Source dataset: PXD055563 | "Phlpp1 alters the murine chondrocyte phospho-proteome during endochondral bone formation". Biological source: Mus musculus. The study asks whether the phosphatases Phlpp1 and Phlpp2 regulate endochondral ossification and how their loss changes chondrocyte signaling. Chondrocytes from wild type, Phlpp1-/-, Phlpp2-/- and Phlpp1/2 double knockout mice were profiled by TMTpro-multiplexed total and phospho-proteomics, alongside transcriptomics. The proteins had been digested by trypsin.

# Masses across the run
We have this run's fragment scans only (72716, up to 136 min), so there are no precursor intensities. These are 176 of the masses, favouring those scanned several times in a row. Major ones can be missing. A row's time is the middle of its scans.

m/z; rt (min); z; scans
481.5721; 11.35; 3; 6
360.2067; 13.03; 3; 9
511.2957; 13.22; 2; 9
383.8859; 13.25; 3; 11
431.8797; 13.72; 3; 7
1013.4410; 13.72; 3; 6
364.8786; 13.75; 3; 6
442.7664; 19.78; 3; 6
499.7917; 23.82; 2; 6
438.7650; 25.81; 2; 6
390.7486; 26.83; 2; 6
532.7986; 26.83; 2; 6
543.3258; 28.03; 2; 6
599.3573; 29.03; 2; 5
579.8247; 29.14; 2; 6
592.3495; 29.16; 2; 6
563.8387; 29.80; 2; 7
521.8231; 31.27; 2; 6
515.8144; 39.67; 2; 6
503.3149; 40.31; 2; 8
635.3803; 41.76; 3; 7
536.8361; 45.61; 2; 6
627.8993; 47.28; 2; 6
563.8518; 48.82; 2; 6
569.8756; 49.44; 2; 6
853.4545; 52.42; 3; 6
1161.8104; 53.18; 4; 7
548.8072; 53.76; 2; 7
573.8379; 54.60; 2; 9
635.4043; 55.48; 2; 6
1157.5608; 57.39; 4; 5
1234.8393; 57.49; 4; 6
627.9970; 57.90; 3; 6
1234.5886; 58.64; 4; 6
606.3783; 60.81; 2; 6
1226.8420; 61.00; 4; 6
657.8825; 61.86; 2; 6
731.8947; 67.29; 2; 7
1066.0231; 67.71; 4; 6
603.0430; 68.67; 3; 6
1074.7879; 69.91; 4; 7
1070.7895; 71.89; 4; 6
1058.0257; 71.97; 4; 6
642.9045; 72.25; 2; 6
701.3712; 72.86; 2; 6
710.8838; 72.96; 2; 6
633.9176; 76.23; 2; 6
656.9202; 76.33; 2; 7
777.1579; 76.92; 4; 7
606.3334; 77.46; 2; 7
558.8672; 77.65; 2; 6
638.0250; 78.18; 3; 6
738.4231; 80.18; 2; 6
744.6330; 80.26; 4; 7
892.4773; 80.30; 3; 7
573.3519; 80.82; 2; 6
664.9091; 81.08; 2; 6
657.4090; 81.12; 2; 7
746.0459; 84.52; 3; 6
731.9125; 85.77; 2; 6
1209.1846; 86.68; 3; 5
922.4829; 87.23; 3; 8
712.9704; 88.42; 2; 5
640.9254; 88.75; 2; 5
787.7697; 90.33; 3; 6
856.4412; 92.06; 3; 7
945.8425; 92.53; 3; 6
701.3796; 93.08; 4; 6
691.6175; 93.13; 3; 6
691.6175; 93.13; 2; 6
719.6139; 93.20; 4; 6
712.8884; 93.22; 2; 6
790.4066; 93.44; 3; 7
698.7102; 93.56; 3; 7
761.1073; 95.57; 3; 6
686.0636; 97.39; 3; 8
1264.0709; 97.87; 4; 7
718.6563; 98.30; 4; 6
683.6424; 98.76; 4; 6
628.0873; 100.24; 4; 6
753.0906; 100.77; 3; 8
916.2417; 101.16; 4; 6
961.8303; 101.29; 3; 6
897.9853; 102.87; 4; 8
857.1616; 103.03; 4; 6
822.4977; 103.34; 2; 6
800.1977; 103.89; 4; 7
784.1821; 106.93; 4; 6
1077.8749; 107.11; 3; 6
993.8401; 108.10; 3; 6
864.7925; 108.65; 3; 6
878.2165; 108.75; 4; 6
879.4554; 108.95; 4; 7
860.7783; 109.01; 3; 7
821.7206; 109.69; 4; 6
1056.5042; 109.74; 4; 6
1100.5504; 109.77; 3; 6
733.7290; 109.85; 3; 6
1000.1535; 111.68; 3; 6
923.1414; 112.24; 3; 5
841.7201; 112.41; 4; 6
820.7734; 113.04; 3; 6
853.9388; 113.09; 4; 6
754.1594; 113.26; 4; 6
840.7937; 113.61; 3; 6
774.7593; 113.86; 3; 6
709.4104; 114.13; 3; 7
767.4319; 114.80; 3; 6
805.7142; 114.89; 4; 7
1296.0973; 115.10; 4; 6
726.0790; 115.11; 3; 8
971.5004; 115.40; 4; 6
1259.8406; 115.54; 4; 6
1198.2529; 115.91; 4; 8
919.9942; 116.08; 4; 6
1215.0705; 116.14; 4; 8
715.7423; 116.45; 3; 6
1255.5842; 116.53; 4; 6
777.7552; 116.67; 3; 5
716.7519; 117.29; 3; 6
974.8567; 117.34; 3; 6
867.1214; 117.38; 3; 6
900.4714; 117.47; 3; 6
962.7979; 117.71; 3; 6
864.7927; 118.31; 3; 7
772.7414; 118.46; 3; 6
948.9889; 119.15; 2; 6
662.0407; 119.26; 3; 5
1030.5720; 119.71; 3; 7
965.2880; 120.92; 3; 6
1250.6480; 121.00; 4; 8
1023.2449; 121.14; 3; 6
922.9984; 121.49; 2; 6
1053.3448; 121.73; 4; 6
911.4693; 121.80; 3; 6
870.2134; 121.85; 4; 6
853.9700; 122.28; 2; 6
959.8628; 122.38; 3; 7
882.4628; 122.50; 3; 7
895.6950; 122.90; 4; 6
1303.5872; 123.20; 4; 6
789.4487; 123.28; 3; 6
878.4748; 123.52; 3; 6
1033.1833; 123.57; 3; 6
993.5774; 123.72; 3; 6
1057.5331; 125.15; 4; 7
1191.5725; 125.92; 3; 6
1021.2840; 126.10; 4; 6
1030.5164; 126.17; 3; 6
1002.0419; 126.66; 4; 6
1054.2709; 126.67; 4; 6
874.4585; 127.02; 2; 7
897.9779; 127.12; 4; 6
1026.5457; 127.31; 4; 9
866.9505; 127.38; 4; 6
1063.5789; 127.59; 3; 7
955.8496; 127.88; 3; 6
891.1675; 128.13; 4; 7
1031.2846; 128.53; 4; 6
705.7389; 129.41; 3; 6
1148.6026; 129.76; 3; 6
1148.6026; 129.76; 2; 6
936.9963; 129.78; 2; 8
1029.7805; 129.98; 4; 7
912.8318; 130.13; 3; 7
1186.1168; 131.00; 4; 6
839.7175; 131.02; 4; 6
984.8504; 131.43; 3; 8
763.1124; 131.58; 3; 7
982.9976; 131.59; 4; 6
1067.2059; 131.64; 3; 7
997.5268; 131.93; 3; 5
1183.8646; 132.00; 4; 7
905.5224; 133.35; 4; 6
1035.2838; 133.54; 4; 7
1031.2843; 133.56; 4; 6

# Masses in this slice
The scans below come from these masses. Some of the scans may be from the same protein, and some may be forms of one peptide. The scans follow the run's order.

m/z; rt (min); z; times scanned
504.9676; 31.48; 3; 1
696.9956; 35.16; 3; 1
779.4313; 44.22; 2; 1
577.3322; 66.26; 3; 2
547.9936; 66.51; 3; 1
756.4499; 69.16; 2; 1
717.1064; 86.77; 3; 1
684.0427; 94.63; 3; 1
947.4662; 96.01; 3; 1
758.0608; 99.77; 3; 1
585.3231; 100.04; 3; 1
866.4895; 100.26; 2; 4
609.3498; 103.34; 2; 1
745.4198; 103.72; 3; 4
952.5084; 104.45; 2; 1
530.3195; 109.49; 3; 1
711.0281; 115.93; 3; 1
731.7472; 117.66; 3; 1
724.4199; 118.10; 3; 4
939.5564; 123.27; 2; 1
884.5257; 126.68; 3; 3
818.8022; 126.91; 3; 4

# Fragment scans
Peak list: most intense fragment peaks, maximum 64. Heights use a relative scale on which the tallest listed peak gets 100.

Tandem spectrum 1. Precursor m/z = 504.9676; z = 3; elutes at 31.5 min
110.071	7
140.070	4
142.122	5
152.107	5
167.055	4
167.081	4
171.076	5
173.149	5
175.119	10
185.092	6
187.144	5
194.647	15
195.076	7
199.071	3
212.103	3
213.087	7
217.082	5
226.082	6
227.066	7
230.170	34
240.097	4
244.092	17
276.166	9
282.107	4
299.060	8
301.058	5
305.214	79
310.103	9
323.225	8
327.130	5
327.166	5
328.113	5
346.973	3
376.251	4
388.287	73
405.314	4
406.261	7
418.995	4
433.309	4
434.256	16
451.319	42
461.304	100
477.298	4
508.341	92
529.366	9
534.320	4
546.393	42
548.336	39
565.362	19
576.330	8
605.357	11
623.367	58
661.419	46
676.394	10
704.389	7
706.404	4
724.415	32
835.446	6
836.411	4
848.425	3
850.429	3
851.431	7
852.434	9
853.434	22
Peak annotations:
451.32: y1+
508.34: y2+
623.37: y3+
724.42: y4+
546.39: b2+
661.42: b3+
433.31: y1-H2O+
605.36: y3-H2O+
706.40: y4-H2O+
835.45: y5-NH3+
529.37: b2-NH3+
676.39: internal K(tmtpro)DQ
305.21: cleaved tag
Suggested sequence: LK(tmtpro)DQTDGK(tmtpro)
Assignment confidence: very high, 99%

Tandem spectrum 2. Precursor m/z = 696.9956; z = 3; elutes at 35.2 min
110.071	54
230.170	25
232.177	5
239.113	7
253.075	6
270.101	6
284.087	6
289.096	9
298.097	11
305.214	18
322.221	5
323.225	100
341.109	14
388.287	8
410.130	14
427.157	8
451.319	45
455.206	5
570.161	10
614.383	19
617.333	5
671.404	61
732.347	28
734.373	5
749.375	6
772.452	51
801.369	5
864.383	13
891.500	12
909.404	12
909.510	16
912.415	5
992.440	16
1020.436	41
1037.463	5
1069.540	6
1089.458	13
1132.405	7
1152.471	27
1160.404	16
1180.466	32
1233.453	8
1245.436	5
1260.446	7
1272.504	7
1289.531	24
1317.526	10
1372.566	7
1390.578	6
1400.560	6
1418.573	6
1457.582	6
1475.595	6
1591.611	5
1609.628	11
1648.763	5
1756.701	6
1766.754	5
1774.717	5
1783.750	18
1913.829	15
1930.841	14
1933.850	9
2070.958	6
Peak annotations:
451.32: y1+
614.38: y2+
671.40: y3+
772.45: y4+
909.51: y5+
1069.54: y6+
749.38: b5+
909.40: b6+
1020.44: b7+
1180.47: b8+
1317.53: b9+
1418.57: b10+
1475.60: b11+
891.50: y5-H2O+
732.35: b5-NH3+
1400.56: b10-H2O+
1457.58: b11-H2O+
992.44: a7+
1152.47: a8+
1289.53: a9+
1390.58: a10+
239.11: internal HT
270.10: internal C(cam)H-CO
298.10: internal C(cam)H
110.07: Imm-H
305.21: cleaved tag
Suggested sequence: (tmtpro)-QGDGSC(cam)Q(-nh3)C(cam)HTGYK(tmtpro)
Assignment confidence: high, 90%

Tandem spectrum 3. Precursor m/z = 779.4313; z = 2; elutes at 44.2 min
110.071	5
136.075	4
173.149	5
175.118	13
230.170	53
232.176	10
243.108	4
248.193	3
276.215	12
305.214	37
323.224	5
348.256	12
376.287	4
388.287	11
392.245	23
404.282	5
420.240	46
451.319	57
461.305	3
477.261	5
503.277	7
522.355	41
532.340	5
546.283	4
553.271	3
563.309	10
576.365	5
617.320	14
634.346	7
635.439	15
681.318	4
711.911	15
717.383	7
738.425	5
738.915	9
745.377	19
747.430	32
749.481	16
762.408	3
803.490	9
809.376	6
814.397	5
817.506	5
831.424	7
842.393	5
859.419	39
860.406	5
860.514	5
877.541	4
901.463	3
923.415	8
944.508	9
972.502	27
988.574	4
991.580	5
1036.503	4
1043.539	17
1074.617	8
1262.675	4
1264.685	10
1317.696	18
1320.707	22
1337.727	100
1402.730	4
Peak annotations:
451.32: y1+
522.36: y2+
635.44: y3+
749.48: y4+
877.54: y5+
991.58: y6+
420.24: b1+
681.32: b3+
809.38: b4+
923.42: b5+
1036.50: b6+
860.51: y5-NH3+
1074.62: y7-CH4SO+
503.28: b2-CH4SO+
617.32: b3-CH4SO+
745.38: b4-CH4SO+
859.42: b5-CH4SO+
972.50: b6-CH4SO+
1043.54: b7-CH4SO+
392.25: a1+
747.43: prec-CH4SO++
305.21: cleaved tag
Suggested sequence: (tmtpro)-DM(ox)NQNLAK(tmtpro)
Assignment confidence: very high, 99%

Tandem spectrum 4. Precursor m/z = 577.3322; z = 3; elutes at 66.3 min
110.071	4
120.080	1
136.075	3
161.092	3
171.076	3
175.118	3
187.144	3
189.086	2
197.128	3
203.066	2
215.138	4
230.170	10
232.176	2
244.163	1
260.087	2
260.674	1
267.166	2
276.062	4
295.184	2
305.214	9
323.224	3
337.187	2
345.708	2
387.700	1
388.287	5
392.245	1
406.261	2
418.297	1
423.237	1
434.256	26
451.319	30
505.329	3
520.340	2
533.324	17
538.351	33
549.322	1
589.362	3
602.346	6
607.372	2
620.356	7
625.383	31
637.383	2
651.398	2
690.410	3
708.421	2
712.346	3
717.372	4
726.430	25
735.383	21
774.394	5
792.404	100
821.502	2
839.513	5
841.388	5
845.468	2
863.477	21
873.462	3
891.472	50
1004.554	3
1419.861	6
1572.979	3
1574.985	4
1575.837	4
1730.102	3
Peak annotations:
451.32: y1+
538.35: y2+
625.38: y3+
726.43: y4+
839.51: y5+
434.26: b1+
533.32: b2+
620.36: b3+
735.38: b4+
792.40: b5+
891.47: b6+
1004.55: b7+
520.34: y2-H2O+
260.67: y2-H2O++
607.37: y3-H2O+
708.42: y4-H2O+
821.50: y5-H2O+
602.35: b3-H2O+
717.37: b4-H2O+
774.39: b5-H2O+
873.46: b6-H2O+
406.26: a1+
505.33: a2+
863.48: a6+
161.09: internal TS-CO
171.08: internal TS-H2O
187.14: internal LT-CO
189.09: internal TS
197.13: internal LT-H2O
203.07: internal SD
215.14: internal LT
260.09: internal SDG
305.21: cleaved tag
Suggested sequence: (tmtpro)-EVSDGVLTSSK(tmtpro)
Assignment confidence: very high, 99%

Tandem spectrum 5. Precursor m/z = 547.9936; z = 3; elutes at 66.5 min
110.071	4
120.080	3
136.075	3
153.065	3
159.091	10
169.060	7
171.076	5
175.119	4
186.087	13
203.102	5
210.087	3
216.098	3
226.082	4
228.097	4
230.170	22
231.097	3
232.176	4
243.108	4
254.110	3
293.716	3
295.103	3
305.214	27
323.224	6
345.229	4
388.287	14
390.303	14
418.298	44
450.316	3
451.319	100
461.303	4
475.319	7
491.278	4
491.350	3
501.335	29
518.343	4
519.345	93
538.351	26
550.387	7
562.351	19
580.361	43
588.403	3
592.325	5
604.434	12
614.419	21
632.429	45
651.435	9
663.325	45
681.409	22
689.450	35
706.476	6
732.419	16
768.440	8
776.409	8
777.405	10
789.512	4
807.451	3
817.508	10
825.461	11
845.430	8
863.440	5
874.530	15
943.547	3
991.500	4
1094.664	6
Peak annotations:
451.32: y1+
580.36: y2+
681.41: y3+
768.44: y4+
825.46: y5+
418.30: b1+
519.35: b2+
632.43: b3+
689.45: b4+
817.51: b5+
874.53: b6+
562.35: y2-H2O+
807.45: y5-H2O+
501.34: b2-H2O+
614.42: b3-H2O+
943.55: b7-H2O+
390.30: a1+
491.35: a2+
604.43: a3+
789.51: a5+
186.09: internal GQ
203.10: internal TE-CO
231.10: internal TE
243.11: internal GQG
305.21: cleaved tag
Suggested sequence: (tmtpro)-ITIGQGSTEK(tmtpro)
Assignment confidence: very high, 99%
Probable co-eluting peptide: (tmtpro)-GEGDLSQLSK(tmtpro), 3+, precursor 547.98. Ions: b2+ 491.28, y2+ 538.35, y3+ 651.44, b4+ 663.33, b5+ 776.41, b6+ 863.44, b7+ 991.50

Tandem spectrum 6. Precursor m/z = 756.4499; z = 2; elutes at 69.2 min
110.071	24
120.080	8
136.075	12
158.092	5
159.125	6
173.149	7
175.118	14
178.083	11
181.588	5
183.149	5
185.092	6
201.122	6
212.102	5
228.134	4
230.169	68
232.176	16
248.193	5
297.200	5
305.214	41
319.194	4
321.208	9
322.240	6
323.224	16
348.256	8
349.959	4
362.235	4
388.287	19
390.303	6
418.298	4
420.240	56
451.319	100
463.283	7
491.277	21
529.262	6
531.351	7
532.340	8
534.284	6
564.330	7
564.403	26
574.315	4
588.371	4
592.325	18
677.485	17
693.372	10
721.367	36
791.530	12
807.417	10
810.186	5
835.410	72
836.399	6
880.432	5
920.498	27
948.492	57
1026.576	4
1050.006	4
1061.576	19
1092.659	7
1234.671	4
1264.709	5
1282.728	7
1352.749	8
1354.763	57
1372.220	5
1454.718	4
Peak annotations:
451.32: y1+
564.40: y2+
677.49: y3+
791.53: y4+
1092.66: y7+
420.24: b1+
491.28: b2+
592.33: b3+
721.37: b4+
835.41: b5+
948.49: b6+
1061.58: b7+
574.32: b3-H2O+
463.28: a2+
564.33: a3+
693.37: a4+
807.42: a5+
920.50: a6+
228.13: internal NL
305.21: cleaved tag
Suggested sequence: (tmtpro)-DATENLIK(tmtpro)
Assignment confidence: very high, 99%

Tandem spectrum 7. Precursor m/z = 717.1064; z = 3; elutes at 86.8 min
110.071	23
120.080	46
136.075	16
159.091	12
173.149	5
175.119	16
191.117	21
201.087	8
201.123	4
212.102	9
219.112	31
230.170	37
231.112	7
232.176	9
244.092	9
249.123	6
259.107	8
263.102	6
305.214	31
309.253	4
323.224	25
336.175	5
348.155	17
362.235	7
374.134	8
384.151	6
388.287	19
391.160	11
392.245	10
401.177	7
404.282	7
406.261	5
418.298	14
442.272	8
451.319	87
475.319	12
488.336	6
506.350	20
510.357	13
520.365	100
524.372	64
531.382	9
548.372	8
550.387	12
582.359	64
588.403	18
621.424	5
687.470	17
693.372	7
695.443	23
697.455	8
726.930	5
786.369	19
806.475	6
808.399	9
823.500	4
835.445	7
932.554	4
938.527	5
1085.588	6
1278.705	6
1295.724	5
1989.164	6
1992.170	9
Peak annotations:
451.32: y1+
550.39: y2+
697.46: y3+
392.25: b1+
693.37: b4+
808.40: b5+
726.93: b8++
120.08: Imm-F
305.21: cleaved tag
Suggested sequence: (tmtpro)-SVSDDK(tmtpro)LVFVK(tmtpro)
Assignment confidence: very high, 99%

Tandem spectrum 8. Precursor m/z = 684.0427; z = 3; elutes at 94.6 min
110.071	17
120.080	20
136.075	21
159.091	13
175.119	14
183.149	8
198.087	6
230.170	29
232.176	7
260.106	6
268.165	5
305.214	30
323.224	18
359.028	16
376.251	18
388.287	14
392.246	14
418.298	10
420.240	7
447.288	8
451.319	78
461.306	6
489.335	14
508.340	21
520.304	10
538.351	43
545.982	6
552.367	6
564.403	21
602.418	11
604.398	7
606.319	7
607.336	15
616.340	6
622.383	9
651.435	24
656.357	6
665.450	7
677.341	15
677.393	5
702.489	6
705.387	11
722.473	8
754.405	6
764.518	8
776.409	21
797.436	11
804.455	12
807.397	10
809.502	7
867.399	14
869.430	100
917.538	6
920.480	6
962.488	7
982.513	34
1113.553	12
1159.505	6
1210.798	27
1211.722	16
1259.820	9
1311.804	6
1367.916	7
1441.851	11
Peak annotations:
451.32: y1+
538.35: y2+
651.44: y3+
722.47: y4+
809.50: y5+
392.25: b1+
520.30: b2+
607.34: b3+
754.41: b4+
869.43: b5+
982.51: b6+
1113.55: b7+
120.08: Imm-F
305.21: cleaved tag
Suggested sequence: (tmtpro)-SQSFDIMQSAISK(tmtpro)
Assignment confidence: very high, 99%

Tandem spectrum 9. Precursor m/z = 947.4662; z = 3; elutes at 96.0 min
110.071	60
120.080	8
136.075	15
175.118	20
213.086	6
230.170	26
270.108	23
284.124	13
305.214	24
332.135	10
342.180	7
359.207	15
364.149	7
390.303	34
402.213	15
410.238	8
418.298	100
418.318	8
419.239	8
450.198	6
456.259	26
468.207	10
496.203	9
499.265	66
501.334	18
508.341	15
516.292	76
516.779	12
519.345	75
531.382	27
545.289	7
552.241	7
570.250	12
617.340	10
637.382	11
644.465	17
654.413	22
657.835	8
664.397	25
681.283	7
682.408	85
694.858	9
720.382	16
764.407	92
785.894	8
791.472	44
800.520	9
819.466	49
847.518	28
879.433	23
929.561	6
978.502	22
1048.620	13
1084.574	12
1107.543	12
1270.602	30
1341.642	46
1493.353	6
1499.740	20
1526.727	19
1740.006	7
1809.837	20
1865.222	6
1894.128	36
Peak annotations:
175.12: y1+
419.24: y3+
516.29: y4+
617.34: y5+
764.41: y6+
879.43: y7+
978.50: y8+
1107.54: y9+
1270.60: y10+
1341.64: y11+
1526.73: y13+
1809.84: y16+
418.30: b1+
519.35: b2+
682.41: b3+
819.47: b4+
410.24: b4++
657.84: b9++
1499.74: b11+
785.89: b12++
402.21: y3-NH3+
499.27: y4-NH3+
501.33: b2-H2O+
664.40: b3-H2O+
390.30: a1+
654.41: a3+
791.47: a4+
213.09: internal PD
270.11: internal PDG
284.12: internal GPE
342.18: internal PPF
364.15: internal AYE
496.20: internal PDGPE
110.07: Imm-H
120.08: Imm-F
136.08: Imm-Y
305.21: cleaved tag
Suggested sequence: (tmtpro)-ITYHPDGPEGQAYEVDFTPPFR
Assignment confidence: very high, 99%

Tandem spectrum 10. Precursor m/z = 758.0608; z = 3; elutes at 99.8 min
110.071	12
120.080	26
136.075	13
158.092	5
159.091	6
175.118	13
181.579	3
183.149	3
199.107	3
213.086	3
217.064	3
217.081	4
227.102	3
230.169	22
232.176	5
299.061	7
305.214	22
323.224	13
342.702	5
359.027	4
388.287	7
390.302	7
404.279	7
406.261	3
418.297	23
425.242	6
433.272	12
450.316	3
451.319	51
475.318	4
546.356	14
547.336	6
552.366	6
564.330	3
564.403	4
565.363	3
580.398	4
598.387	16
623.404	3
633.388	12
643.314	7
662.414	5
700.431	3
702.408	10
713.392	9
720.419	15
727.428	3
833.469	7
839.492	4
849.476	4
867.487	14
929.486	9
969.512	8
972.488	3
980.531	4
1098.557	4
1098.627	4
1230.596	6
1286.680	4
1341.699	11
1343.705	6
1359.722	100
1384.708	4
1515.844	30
Peak annotations:
451.32: y1+
598.39: y2+
727.43: y3+
929.49: y5+
433.27: b1+
546.36: b2+
633.39: b3+
720.42: b4+
867.49: b5+
1230.60: b8+
702.41: b4-H2O+
849.48: b5-H2O+
839.49: a5+
120.08: Imm-F
305.21: cleaved tag
Suggested sequence: (tmtpro)-QISSFM(ox)SEISDEFK(tmtpro)
Assignment confidence: very high, 99%
Probable co-eluting peptide: (tmtpro)-LETGQFLTFR, 2+, precursor 758.43. Ions: y1+ 175.12, b2+ 547.34, b5+ 833.47, y8+ 969.51, b6+ 980.53, y9+ 1098.56

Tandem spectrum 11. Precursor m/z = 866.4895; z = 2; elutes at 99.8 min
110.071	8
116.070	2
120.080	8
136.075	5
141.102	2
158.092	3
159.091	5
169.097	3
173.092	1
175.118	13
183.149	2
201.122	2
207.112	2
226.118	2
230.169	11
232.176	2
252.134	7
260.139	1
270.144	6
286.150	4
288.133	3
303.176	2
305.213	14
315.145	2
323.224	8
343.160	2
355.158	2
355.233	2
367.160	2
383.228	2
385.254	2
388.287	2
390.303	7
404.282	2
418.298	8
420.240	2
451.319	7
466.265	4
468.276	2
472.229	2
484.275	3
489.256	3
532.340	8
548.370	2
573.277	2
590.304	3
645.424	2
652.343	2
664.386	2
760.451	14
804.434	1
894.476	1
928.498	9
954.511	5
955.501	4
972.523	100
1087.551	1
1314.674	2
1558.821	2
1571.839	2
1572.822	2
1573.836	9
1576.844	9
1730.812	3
Peak annotations:
175.12: y1+
303.18: y2+
489.26: y3+
590.30: y4+
804.43: y6+
972.52: y8+
1087.55: y9+
1314.67: y11+
418.30: b1+
532.34: b2+
645.42: b3+
760.45: b4+
158.09: y1-NH3+
286.15: y2-NH3+
472.23: y3-NH3+
573.28: y4-NH3+
954.51: y8-H2O+
955.50: y8-NH3+
390.30: a1+
141.10: internal PA-CO
169.10: internal PA
173.09: internal AT
252.13: internal PAT-H2O
260.14: internal TW-CO
270.14: internal PAT
288.13: internal TW
315.15: internal WQ
343.16: internal NID
383.23: internal PATI
484.28: internal PATIT
159.09: Imm-W
305.21: cleaved tag
Suggested sequence: (tmtpro)-LNIDPATITWQR
Assignment confidence: very high, 99%

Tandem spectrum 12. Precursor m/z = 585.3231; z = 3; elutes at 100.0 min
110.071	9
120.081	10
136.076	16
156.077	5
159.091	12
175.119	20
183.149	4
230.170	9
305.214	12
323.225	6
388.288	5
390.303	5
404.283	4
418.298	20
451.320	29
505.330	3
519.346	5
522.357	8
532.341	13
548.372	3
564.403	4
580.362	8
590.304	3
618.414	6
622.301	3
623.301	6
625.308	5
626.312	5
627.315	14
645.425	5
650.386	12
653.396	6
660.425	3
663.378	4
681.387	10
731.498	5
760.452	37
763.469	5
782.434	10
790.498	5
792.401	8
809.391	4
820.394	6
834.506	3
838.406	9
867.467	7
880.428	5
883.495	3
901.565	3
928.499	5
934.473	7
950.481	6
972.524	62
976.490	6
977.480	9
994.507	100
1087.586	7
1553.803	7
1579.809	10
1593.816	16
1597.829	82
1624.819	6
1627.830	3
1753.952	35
Compared with scan 11, this peptide measures about 21.98 Da heavier. Shared peaks include that scan's b1+, b2+, b3+, y1+, y4+ and y8+. Shifted by that mass: that scan's b4+ to 782.43.
Peak annotations:
175.12: y1+
590.30: y4+
972.52: y8+
418.30: b1+
532.34: b2+
645.43: b3+
782.43: b4+
390.30: a1+
1753.95: prec+
159.09: Imm-W
305.21: cleaved tag
Suggested sequence: (tmtpro)-LNIDPATITWQR with a sodium ion in place of a proton (+21.982 Da); the site is not settled
Assignment confidence: high, 90%

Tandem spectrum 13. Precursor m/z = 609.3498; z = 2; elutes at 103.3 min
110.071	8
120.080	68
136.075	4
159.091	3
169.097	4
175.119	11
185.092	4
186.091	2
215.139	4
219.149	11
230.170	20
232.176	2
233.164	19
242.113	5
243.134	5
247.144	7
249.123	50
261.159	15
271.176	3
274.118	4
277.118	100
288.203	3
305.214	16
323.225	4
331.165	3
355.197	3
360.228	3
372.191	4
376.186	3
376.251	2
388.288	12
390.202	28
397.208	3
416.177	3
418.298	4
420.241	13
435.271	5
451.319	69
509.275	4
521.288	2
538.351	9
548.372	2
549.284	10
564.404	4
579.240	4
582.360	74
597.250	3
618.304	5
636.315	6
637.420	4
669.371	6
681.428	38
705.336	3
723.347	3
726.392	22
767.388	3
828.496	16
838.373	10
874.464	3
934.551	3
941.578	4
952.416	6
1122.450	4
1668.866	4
Peak annotations:
451.32: y1+
582.36: y2+
681.43: y3+
828.50: y4+
941.58: y5+
277.12: b2+
390.20: b3+
372.19: b3-H2O+
249.12: a2+
215.14: internal EL-CO
219.15: internal FV-CO
233.16: internal LF-CO
243.13: internal EL
247.14: internal FV
261.16: internal LF
360.23: internal LFV
120.08: Imm-F
305.21: cleaved tag
Suggested sequence: FELFVMK(tmtpro)
Assignment confidence: very high, 98%

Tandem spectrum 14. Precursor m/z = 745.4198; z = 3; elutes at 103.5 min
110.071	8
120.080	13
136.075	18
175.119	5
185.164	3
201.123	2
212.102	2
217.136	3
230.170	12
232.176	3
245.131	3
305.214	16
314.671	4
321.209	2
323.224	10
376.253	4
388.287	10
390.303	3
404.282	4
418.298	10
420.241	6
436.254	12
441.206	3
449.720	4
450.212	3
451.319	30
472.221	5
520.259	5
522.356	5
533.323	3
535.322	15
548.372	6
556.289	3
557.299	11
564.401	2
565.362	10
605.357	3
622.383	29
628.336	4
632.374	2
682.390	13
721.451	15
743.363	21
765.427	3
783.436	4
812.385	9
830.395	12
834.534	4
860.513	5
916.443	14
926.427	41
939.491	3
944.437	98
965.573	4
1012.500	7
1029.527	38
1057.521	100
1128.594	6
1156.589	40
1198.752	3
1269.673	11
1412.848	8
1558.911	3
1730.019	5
Peak annotations:
451.32: y1+
565.36: y2+
622.38: y3+
721.45: y4+
834.53: y5+
965.57: y6+
420.24: b1+
557.30: b2+
628.34: b3+
314.67: b3++
743.36: b4+
830.40: b5+
944.44: b6+
1057.52: b7+
1156.59: b8+
1269.67: b9+
605.36: y3-NH3+
812.39: b5-H2O+
926.43: b6-H2O+
520.26: b7-H2O++
916.44: a6+
1029.53: a7+
1128.59: a8+
217.14: internal IM-CO
245.13: internal IM
110.07: Imm-H
305.21: cleaved tag
Suggested sequence: (tmtpro)-DHADSNIVIMLVGNK(tmtpro)
Assignment confidence: very high, 99%

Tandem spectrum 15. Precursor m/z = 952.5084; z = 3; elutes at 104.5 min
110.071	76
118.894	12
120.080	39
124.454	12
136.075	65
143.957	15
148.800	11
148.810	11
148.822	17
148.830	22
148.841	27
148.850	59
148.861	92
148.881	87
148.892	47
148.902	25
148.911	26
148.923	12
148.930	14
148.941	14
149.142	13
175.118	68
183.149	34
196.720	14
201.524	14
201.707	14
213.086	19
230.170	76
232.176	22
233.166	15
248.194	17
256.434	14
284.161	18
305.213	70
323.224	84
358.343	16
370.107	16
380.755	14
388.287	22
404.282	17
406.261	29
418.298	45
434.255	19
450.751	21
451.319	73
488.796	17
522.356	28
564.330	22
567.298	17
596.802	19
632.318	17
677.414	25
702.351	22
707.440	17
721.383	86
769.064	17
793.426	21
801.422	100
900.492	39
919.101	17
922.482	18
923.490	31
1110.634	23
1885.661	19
Peak annotations:
451.32: y1+
522.36: y2+
923.49: y6+
702.35: b3+
801.42: b4+
900.49: b5+
450.75: b5++
596.80: b7++
632.32: b8++
567.30: y8-NH3++
110.07: Imm-H
136.08: Imm-Y
305.21: cleaved tag
Suggested sequence: (tmtpro)-HEMVVYEAASAIVNLPGC(cam)SAK(tmtpro) at M+1
Assignment confidence: high, 85%
Also possible: something else (very low, 15%)

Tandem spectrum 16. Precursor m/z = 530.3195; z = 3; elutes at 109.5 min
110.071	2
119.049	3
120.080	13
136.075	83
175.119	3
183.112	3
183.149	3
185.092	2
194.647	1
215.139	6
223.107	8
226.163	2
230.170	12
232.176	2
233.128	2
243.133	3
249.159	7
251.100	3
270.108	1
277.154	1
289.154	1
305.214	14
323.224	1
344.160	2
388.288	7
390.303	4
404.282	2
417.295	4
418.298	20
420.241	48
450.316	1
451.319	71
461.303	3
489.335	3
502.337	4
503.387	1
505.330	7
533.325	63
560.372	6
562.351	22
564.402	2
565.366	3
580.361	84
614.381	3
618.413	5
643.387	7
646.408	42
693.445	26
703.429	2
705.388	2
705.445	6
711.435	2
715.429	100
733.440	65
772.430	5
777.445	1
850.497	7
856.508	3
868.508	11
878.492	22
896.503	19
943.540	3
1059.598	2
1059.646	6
Peak annotations:
451.32: y1+
226.16: y1++
580.36: y2+
693.45: y3+
856.51: y4+
943.54: y5+
420.24: b1+
533.33: b2+
646.41: b3+
733.44: b4+
896.50: b5+
562.35: y2-H2O+
715.43: b4-H2O+
878.49: b5-H2O+
505.33: a2+
618.41: a3+
705.45: a4+
868.51: a5+
215.14: internal LE-CO
223.11: internal SY-CO
243.13: internal LE
249.16: internal YL-CO
251.10: internal SY
277.15: internal YL
136.08: Imm-Y
305.21: cleaved tag
Suggested sequence: (tmtpro)-DLISYLEK(tmtpro)
Assignment confidence: low, 50%
Also possible: (tmtpro)-DILSYLEK(tmtpro) (low, 50%)
These differ only by I and L, which have the same mass.

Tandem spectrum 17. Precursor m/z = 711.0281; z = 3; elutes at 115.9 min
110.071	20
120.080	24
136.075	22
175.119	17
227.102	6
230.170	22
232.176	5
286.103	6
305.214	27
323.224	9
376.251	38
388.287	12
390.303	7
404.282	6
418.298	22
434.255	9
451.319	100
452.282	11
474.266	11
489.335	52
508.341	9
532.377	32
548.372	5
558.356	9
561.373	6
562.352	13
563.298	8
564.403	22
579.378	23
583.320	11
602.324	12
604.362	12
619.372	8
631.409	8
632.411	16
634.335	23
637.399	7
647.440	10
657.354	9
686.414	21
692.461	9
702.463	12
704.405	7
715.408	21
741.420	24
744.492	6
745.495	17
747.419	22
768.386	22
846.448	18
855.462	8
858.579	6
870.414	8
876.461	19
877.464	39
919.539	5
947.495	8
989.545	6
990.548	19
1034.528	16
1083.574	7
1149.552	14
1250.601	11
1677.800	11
Peak annotations:
175.12: y1+
474.27: y4+
602.32: y5+
715.41: y6+
846.45: y7+
947.50: y8+
1034.53: y9+
1149.55: y10+
1250.60: y11+
376.25: b1+
489.34: b2+
768.39: b4+
305.21: cleaved tag
Suggested sequence: (tmtpro)-ALC(triox)QITDSTMLQAVER
Assignment confidence: high, 90%

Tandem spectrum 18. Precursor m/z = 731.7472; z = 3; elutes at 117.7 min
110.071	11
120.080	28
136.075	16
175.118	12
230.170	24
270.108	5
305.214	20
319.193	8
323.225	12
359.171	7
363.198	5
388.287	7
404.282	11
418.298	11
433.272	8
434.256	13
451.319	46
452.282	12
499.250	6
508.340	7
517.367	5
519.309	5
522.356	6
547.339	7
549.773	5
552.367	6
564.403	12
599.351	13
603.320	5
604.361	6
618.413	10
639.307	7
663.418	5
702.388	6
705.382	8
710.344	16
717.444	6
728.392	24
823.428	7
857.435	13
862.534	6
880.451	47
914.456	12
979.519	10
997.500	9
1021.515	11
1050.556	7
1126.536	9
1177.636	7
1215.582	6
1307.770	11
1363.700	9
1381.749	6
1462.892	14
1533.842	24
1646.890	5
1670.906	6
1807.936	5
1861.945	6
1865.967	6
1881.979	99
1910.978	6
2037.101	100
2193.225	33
Peak annotations:
451.32: y1+
508.34: y2+
1177.64: y7+
1363.70: y9+
1646.89: y12+
434.26: b1+
547.34: b2+
604.36: b3+
717.44: b4+
2193.23: prec+
136.08: Imm-Y
305.21: cleaved tag
Suggested sequence: (tmtpro)-EIGLLADEIEIYGK(tmtpro) + a sodium ion in place of a proton (+21.982 Da) (site open)
Assignment confidence: low, 40%
Also possible: something else (low, 60%)

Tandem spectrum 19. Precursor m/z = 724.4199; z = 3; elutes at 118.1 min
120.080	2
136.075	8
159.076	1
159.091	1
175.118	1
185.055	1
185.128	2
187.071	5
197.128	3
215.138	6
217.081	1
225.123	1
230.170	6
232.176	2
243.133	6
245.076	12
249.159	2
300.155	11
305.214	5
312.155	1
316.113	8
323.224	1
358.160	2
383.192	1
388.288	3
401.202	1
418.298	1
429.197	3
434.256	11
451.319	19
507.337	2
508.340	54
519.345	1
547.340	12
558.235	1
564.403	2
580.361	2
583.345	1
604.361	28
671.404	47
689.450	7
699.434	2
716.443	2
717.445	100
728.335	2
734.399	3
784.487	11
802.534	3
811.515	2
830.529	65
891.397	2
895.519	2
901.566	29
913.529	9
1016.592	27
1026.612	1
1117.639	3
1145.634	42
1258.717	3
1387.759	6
Peak annotations:
451.32: y1+
508.34: y2+
671.40: y3+
784.49: y4+
913.53: y5+
1026.61: y6+
434.26: b1+
547.34: b2+
604.36: b3+
717.45: b4+
830.53: b5+
901.57: b6+
1016.59: b7+
1145.63: b8+
1258.72: b9+
1387.76: b10+
895.52: y5-H2O+
699.43: b4-H2O+
519.35: a2+
689.45: a4+
802.53: a5+
1117.64: a8+
159.08: internal AD-CO
185.13: internal LA
187.07: internal AD
215.14: internal EI-CO
217.08: internal DE-CO
225.12: internal EI-H2O
243.13: internal EI
245.08: internal DE
300.16: internal LAD
316.11: internal ADE
358.16: internal DEI
429.20: internal LADE
136.08: Imm-Y
305.21: cleaved tag
Suggested sequence: (tmtpro)-EIGLLADEIEIYGK(tmtpro)
Assignment confidence: very high, 99%

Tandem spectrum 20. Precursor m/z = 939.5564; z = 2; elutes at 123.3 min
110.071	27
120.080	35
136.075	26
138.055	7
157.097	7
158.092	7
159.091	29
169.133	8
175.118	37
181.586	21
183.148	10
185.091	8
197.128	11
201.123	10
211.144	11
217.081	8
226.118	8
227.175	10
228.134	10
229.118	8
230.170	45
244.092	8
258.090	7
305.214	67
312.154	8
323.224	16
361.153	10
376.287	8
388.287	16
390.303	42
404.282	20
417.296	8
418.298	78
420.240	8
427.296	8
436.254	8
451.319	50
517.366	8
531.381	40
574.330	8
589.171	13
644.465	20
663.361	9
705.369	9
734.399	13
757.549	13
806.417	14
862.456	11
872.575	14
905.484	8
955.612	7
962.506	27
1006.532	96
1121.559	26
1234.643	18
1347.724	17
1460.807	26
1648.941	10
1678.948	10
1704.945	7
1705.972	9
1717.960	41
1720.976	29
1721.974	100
Peak annotations:
175.12: y1+
574.33: y5+
705.37: y6+
806.42: y7+
905.48: y8+
1006.53: y9+
1121.56: y10+
1234.64: y11+
1347.72: y12+
1460.81: y13+
418.30: b1+
531.38: b2+
644.47: b3+
757.55: b4+
872.58: b5+
158.09: y1-NH3+
955.61: b6-H2O+
390.30: a1+
361.15: internal TMQ
305.21: cleaved tag
Suggested sequence: (tmtpro)-LLLLDTVTMQVTAR
Assignment confidence: very high, 99%

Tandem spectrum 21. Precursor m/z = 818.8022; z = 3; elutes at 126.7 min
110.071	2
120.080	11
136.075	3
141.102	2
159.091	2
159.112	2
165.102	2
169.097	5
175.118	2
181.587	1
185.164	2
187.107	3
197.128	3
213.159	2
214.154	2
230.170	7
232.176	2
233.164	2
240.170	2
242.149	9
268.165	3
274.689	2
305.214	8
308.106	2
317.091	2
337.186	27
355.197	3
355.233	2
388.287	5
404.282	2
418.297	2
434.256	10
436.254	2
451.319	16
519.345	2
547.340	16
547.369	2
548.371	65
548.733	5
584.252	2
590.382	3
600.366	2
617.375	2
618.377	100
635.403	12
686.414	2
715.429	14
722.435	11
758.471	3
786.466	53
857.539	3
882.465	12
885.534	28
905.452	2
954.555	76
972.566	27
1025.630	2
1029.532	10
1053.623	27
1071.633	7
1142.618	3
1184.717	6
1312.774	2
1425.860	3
Peak annotations:
451.32: y1+
548.37: y2+
274.69: y2++
635.40: y3+
722.44: y4+
882.47: y5+
1029.53: y6+
1142.62: y7+
434.26: b1+
547.34: b2+
618.38: b3+
715.43: b4+
786.47: b5+
885.53: b6+
972.57: b7+
1071.63: b8+
1184.72: b9+
1312.77: b10+
1425.86: b11+
600.37: b3-H2O+
954.56: b7-H2O+
1053.62: b8-H2O+
519.35: a2+
590.38: a3+
758.47: a5+
857.54: a6+
141.10: internal AP-CO
159.11: internal VS-CO
169.10: internal AP
185.16: internal VL-CO
187.11: internal VS
213.16: internal VL
214.15: internal LQ-CO
242.15: internal LQ
268.17: internal PAV
308.11: internal FC(cam)
355.20: internal PAVS
355.23: internal LQL
120.08: Imm-F
305.21: cleaved tag
Suggested sequence: (tmtpro)-ELAPAVSVLQLFC(cam)SSPK(tmtpro)
Assignment confidence: very high, 99%

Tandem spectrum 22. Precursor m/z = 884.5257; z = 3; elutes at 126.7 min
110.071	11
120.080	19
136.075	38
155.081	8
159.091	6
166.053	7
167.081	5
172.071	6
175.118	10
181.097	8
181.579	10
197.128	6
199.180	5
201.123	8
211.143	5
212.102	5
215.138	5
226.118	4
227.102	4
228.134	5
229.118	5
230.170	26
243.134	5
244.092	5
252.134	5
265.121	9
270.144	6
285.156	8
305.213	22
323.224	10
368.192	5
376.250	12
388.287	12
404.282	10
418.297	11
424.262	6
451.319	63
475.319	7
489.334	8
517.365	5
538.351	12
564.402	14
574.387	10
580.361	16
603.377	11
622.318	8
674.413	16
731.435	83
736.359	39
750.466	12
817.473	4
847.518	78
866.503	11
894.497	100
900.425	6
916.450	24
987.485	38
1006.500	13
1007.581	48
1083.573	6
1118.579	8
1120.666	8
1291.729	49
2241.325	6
Peak annotations:
451.32: y1+
580.36: y2+
750.47: y4+
847.52: y5+
424.26: y5++
376.25: b1+
489.33: b2+
603.38: b3+
674.41: b4+
731.44: b5+
894.50: b6+
1007.58: b7+
1120.67: b8+
1291.73: b10+
866.50: a6+
155.08: internal PG
172.07: internal NG
197.13: internal LT-H2O
201.12: internal TV
211.14: internal IP
215.14: internal LT
228.13: internal LN
243.13: internal LE
285.16: internal LNG
136.08: Imm-Y
305.21: cleaved tag
Suggested sequence: (tmtpro)-ALNAGYILNGLTVSIPGLEK(tmtpro)
Assignment confidence: very high, 99%

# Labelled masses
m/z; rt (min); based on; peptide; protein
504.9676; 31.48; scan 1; LK(tmtpro)DQTDGK(tmtpro); Mthfd1l
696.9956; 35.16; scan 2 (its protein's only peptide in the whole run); (tmtpro)-QGDGSC(cam)Q(-nh3)C(cam)HTGYK(tmtpro); Creld2 (rests on one peptide)
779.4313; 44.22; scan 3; (tmtpro)-DM(ox)NQNLAK(tmtpro); Mthfd1l
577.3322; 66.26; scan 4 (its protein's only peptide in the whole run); (tmtpro)-EVSDGVLTSSK(tmtpro); Plin2 (rests on one peptide)
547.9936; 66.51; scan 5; (tmtpro)-ITIGQGSTEK(tmtpro); Mthfd1l
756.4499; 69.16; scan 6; (tmtpro)-DATENLIK(tmtpro); Tex10
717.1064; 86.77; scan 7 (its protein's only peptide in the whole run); (tmtpro)-SVSDDK(tmtpro)LVFVK(tmtpro); Ano6 (rests on one peptide)
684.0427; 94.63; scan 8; (tmtpro)-SQSFDIMQSAISK(tmtpro); Tex10
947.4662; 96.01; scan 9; (tmtpro)-ITYHPDGPEGQAYEVDFTPPFR; Kars1
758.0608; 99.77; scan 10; (tmtpro)-QISSFM(ox)SEISDEFK(tmtpro); Copg1
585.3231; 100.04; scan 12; (tmtpro)-LNIDPATITWQR with a sodium ion in place of a proton (+21.982 Da) (unlocalised); Mthfd1l
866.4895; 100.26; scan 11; (tmtpro)-LNIDPATITWQR; Mthfd1l
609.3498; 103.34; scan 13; FELFVMK(tmtpro); Kars1
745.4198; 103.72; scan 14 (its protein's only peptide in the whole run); (tmtpro)-DHADSNIVIMLVGNK(tmtpro); Rab11b (or a close relative) (rests on one peptide)
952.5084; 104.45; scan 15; (tmtpro)-HEMVVYEAASAIVNLPGC(cam)SAK(tmtpro) at M+1; Copg1
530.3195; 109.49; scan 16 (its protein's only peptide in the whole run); (tmtpro)-DLISYLEK(tmtpro) (I or L uncertain); Arhgap45 (or a close relative) (rests on one peptide)
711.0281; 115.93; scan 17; (tmtpro)-ALC(triox)QITDSTMLQAVER; Copg1
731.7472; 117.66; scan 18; (tmtpro)-EIGLLADEIEIYGK(tmtpro) with a sodium ion in place of a proton (+21.982 Da); the site is not settled (only a guess); Mthfd1l, if the peptide is right
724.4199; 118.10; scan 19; (tmtpro)-EIGLLADEIEIYGK(tmtpro); Mthfd1l
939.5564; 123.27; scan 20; (tmtpro)-LLLLDTVTMQVTAR; Copg1
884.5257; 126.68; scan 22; (tmtpro)-ALNAGYILNGLTVSIPGLEK(tmtpro); Copg1
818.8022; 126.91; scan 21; (tmtpro)-ELAPAVSVLQLFC(cam)SSPK(tmtpro); Copg1 (or a close relative)

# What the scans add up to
- Scans 1, 3, 5, 11, 12 and 19: 5 peptides of Monofunctional C1-tetrahydrofolate synthase, mitochondrial (Mthfd1l, Q3V3R1). These scans cover residues 112-119, 379-392, 405-412, 563-574 and 586-595 of its 977 residues. Scan 18 may belong here too.
- Scans 6 and 8: 2 peptides of Testis-expressed protein 10 (Tex10, Q3URQ0). These scans cover residues 496-503 and 746-758 of its 928 residues.
- Scans 9 and 13: 2 peptides of Lysine--tRNA ligase (Kars1, Q99MN1). These scans cover residues 369-390 and 484-490 of its 595 residues.
- Scans 10, 15, 17, 20, 21 and 22: 6 peptides of Coatomer subunit gamma-1 (Copg1, Q9QZE5). These scans cover residues 127-142, 263-300, 363-376, 541-560 and 846-859 of its 874 residues. 1 of the peptides could also come from a close relative.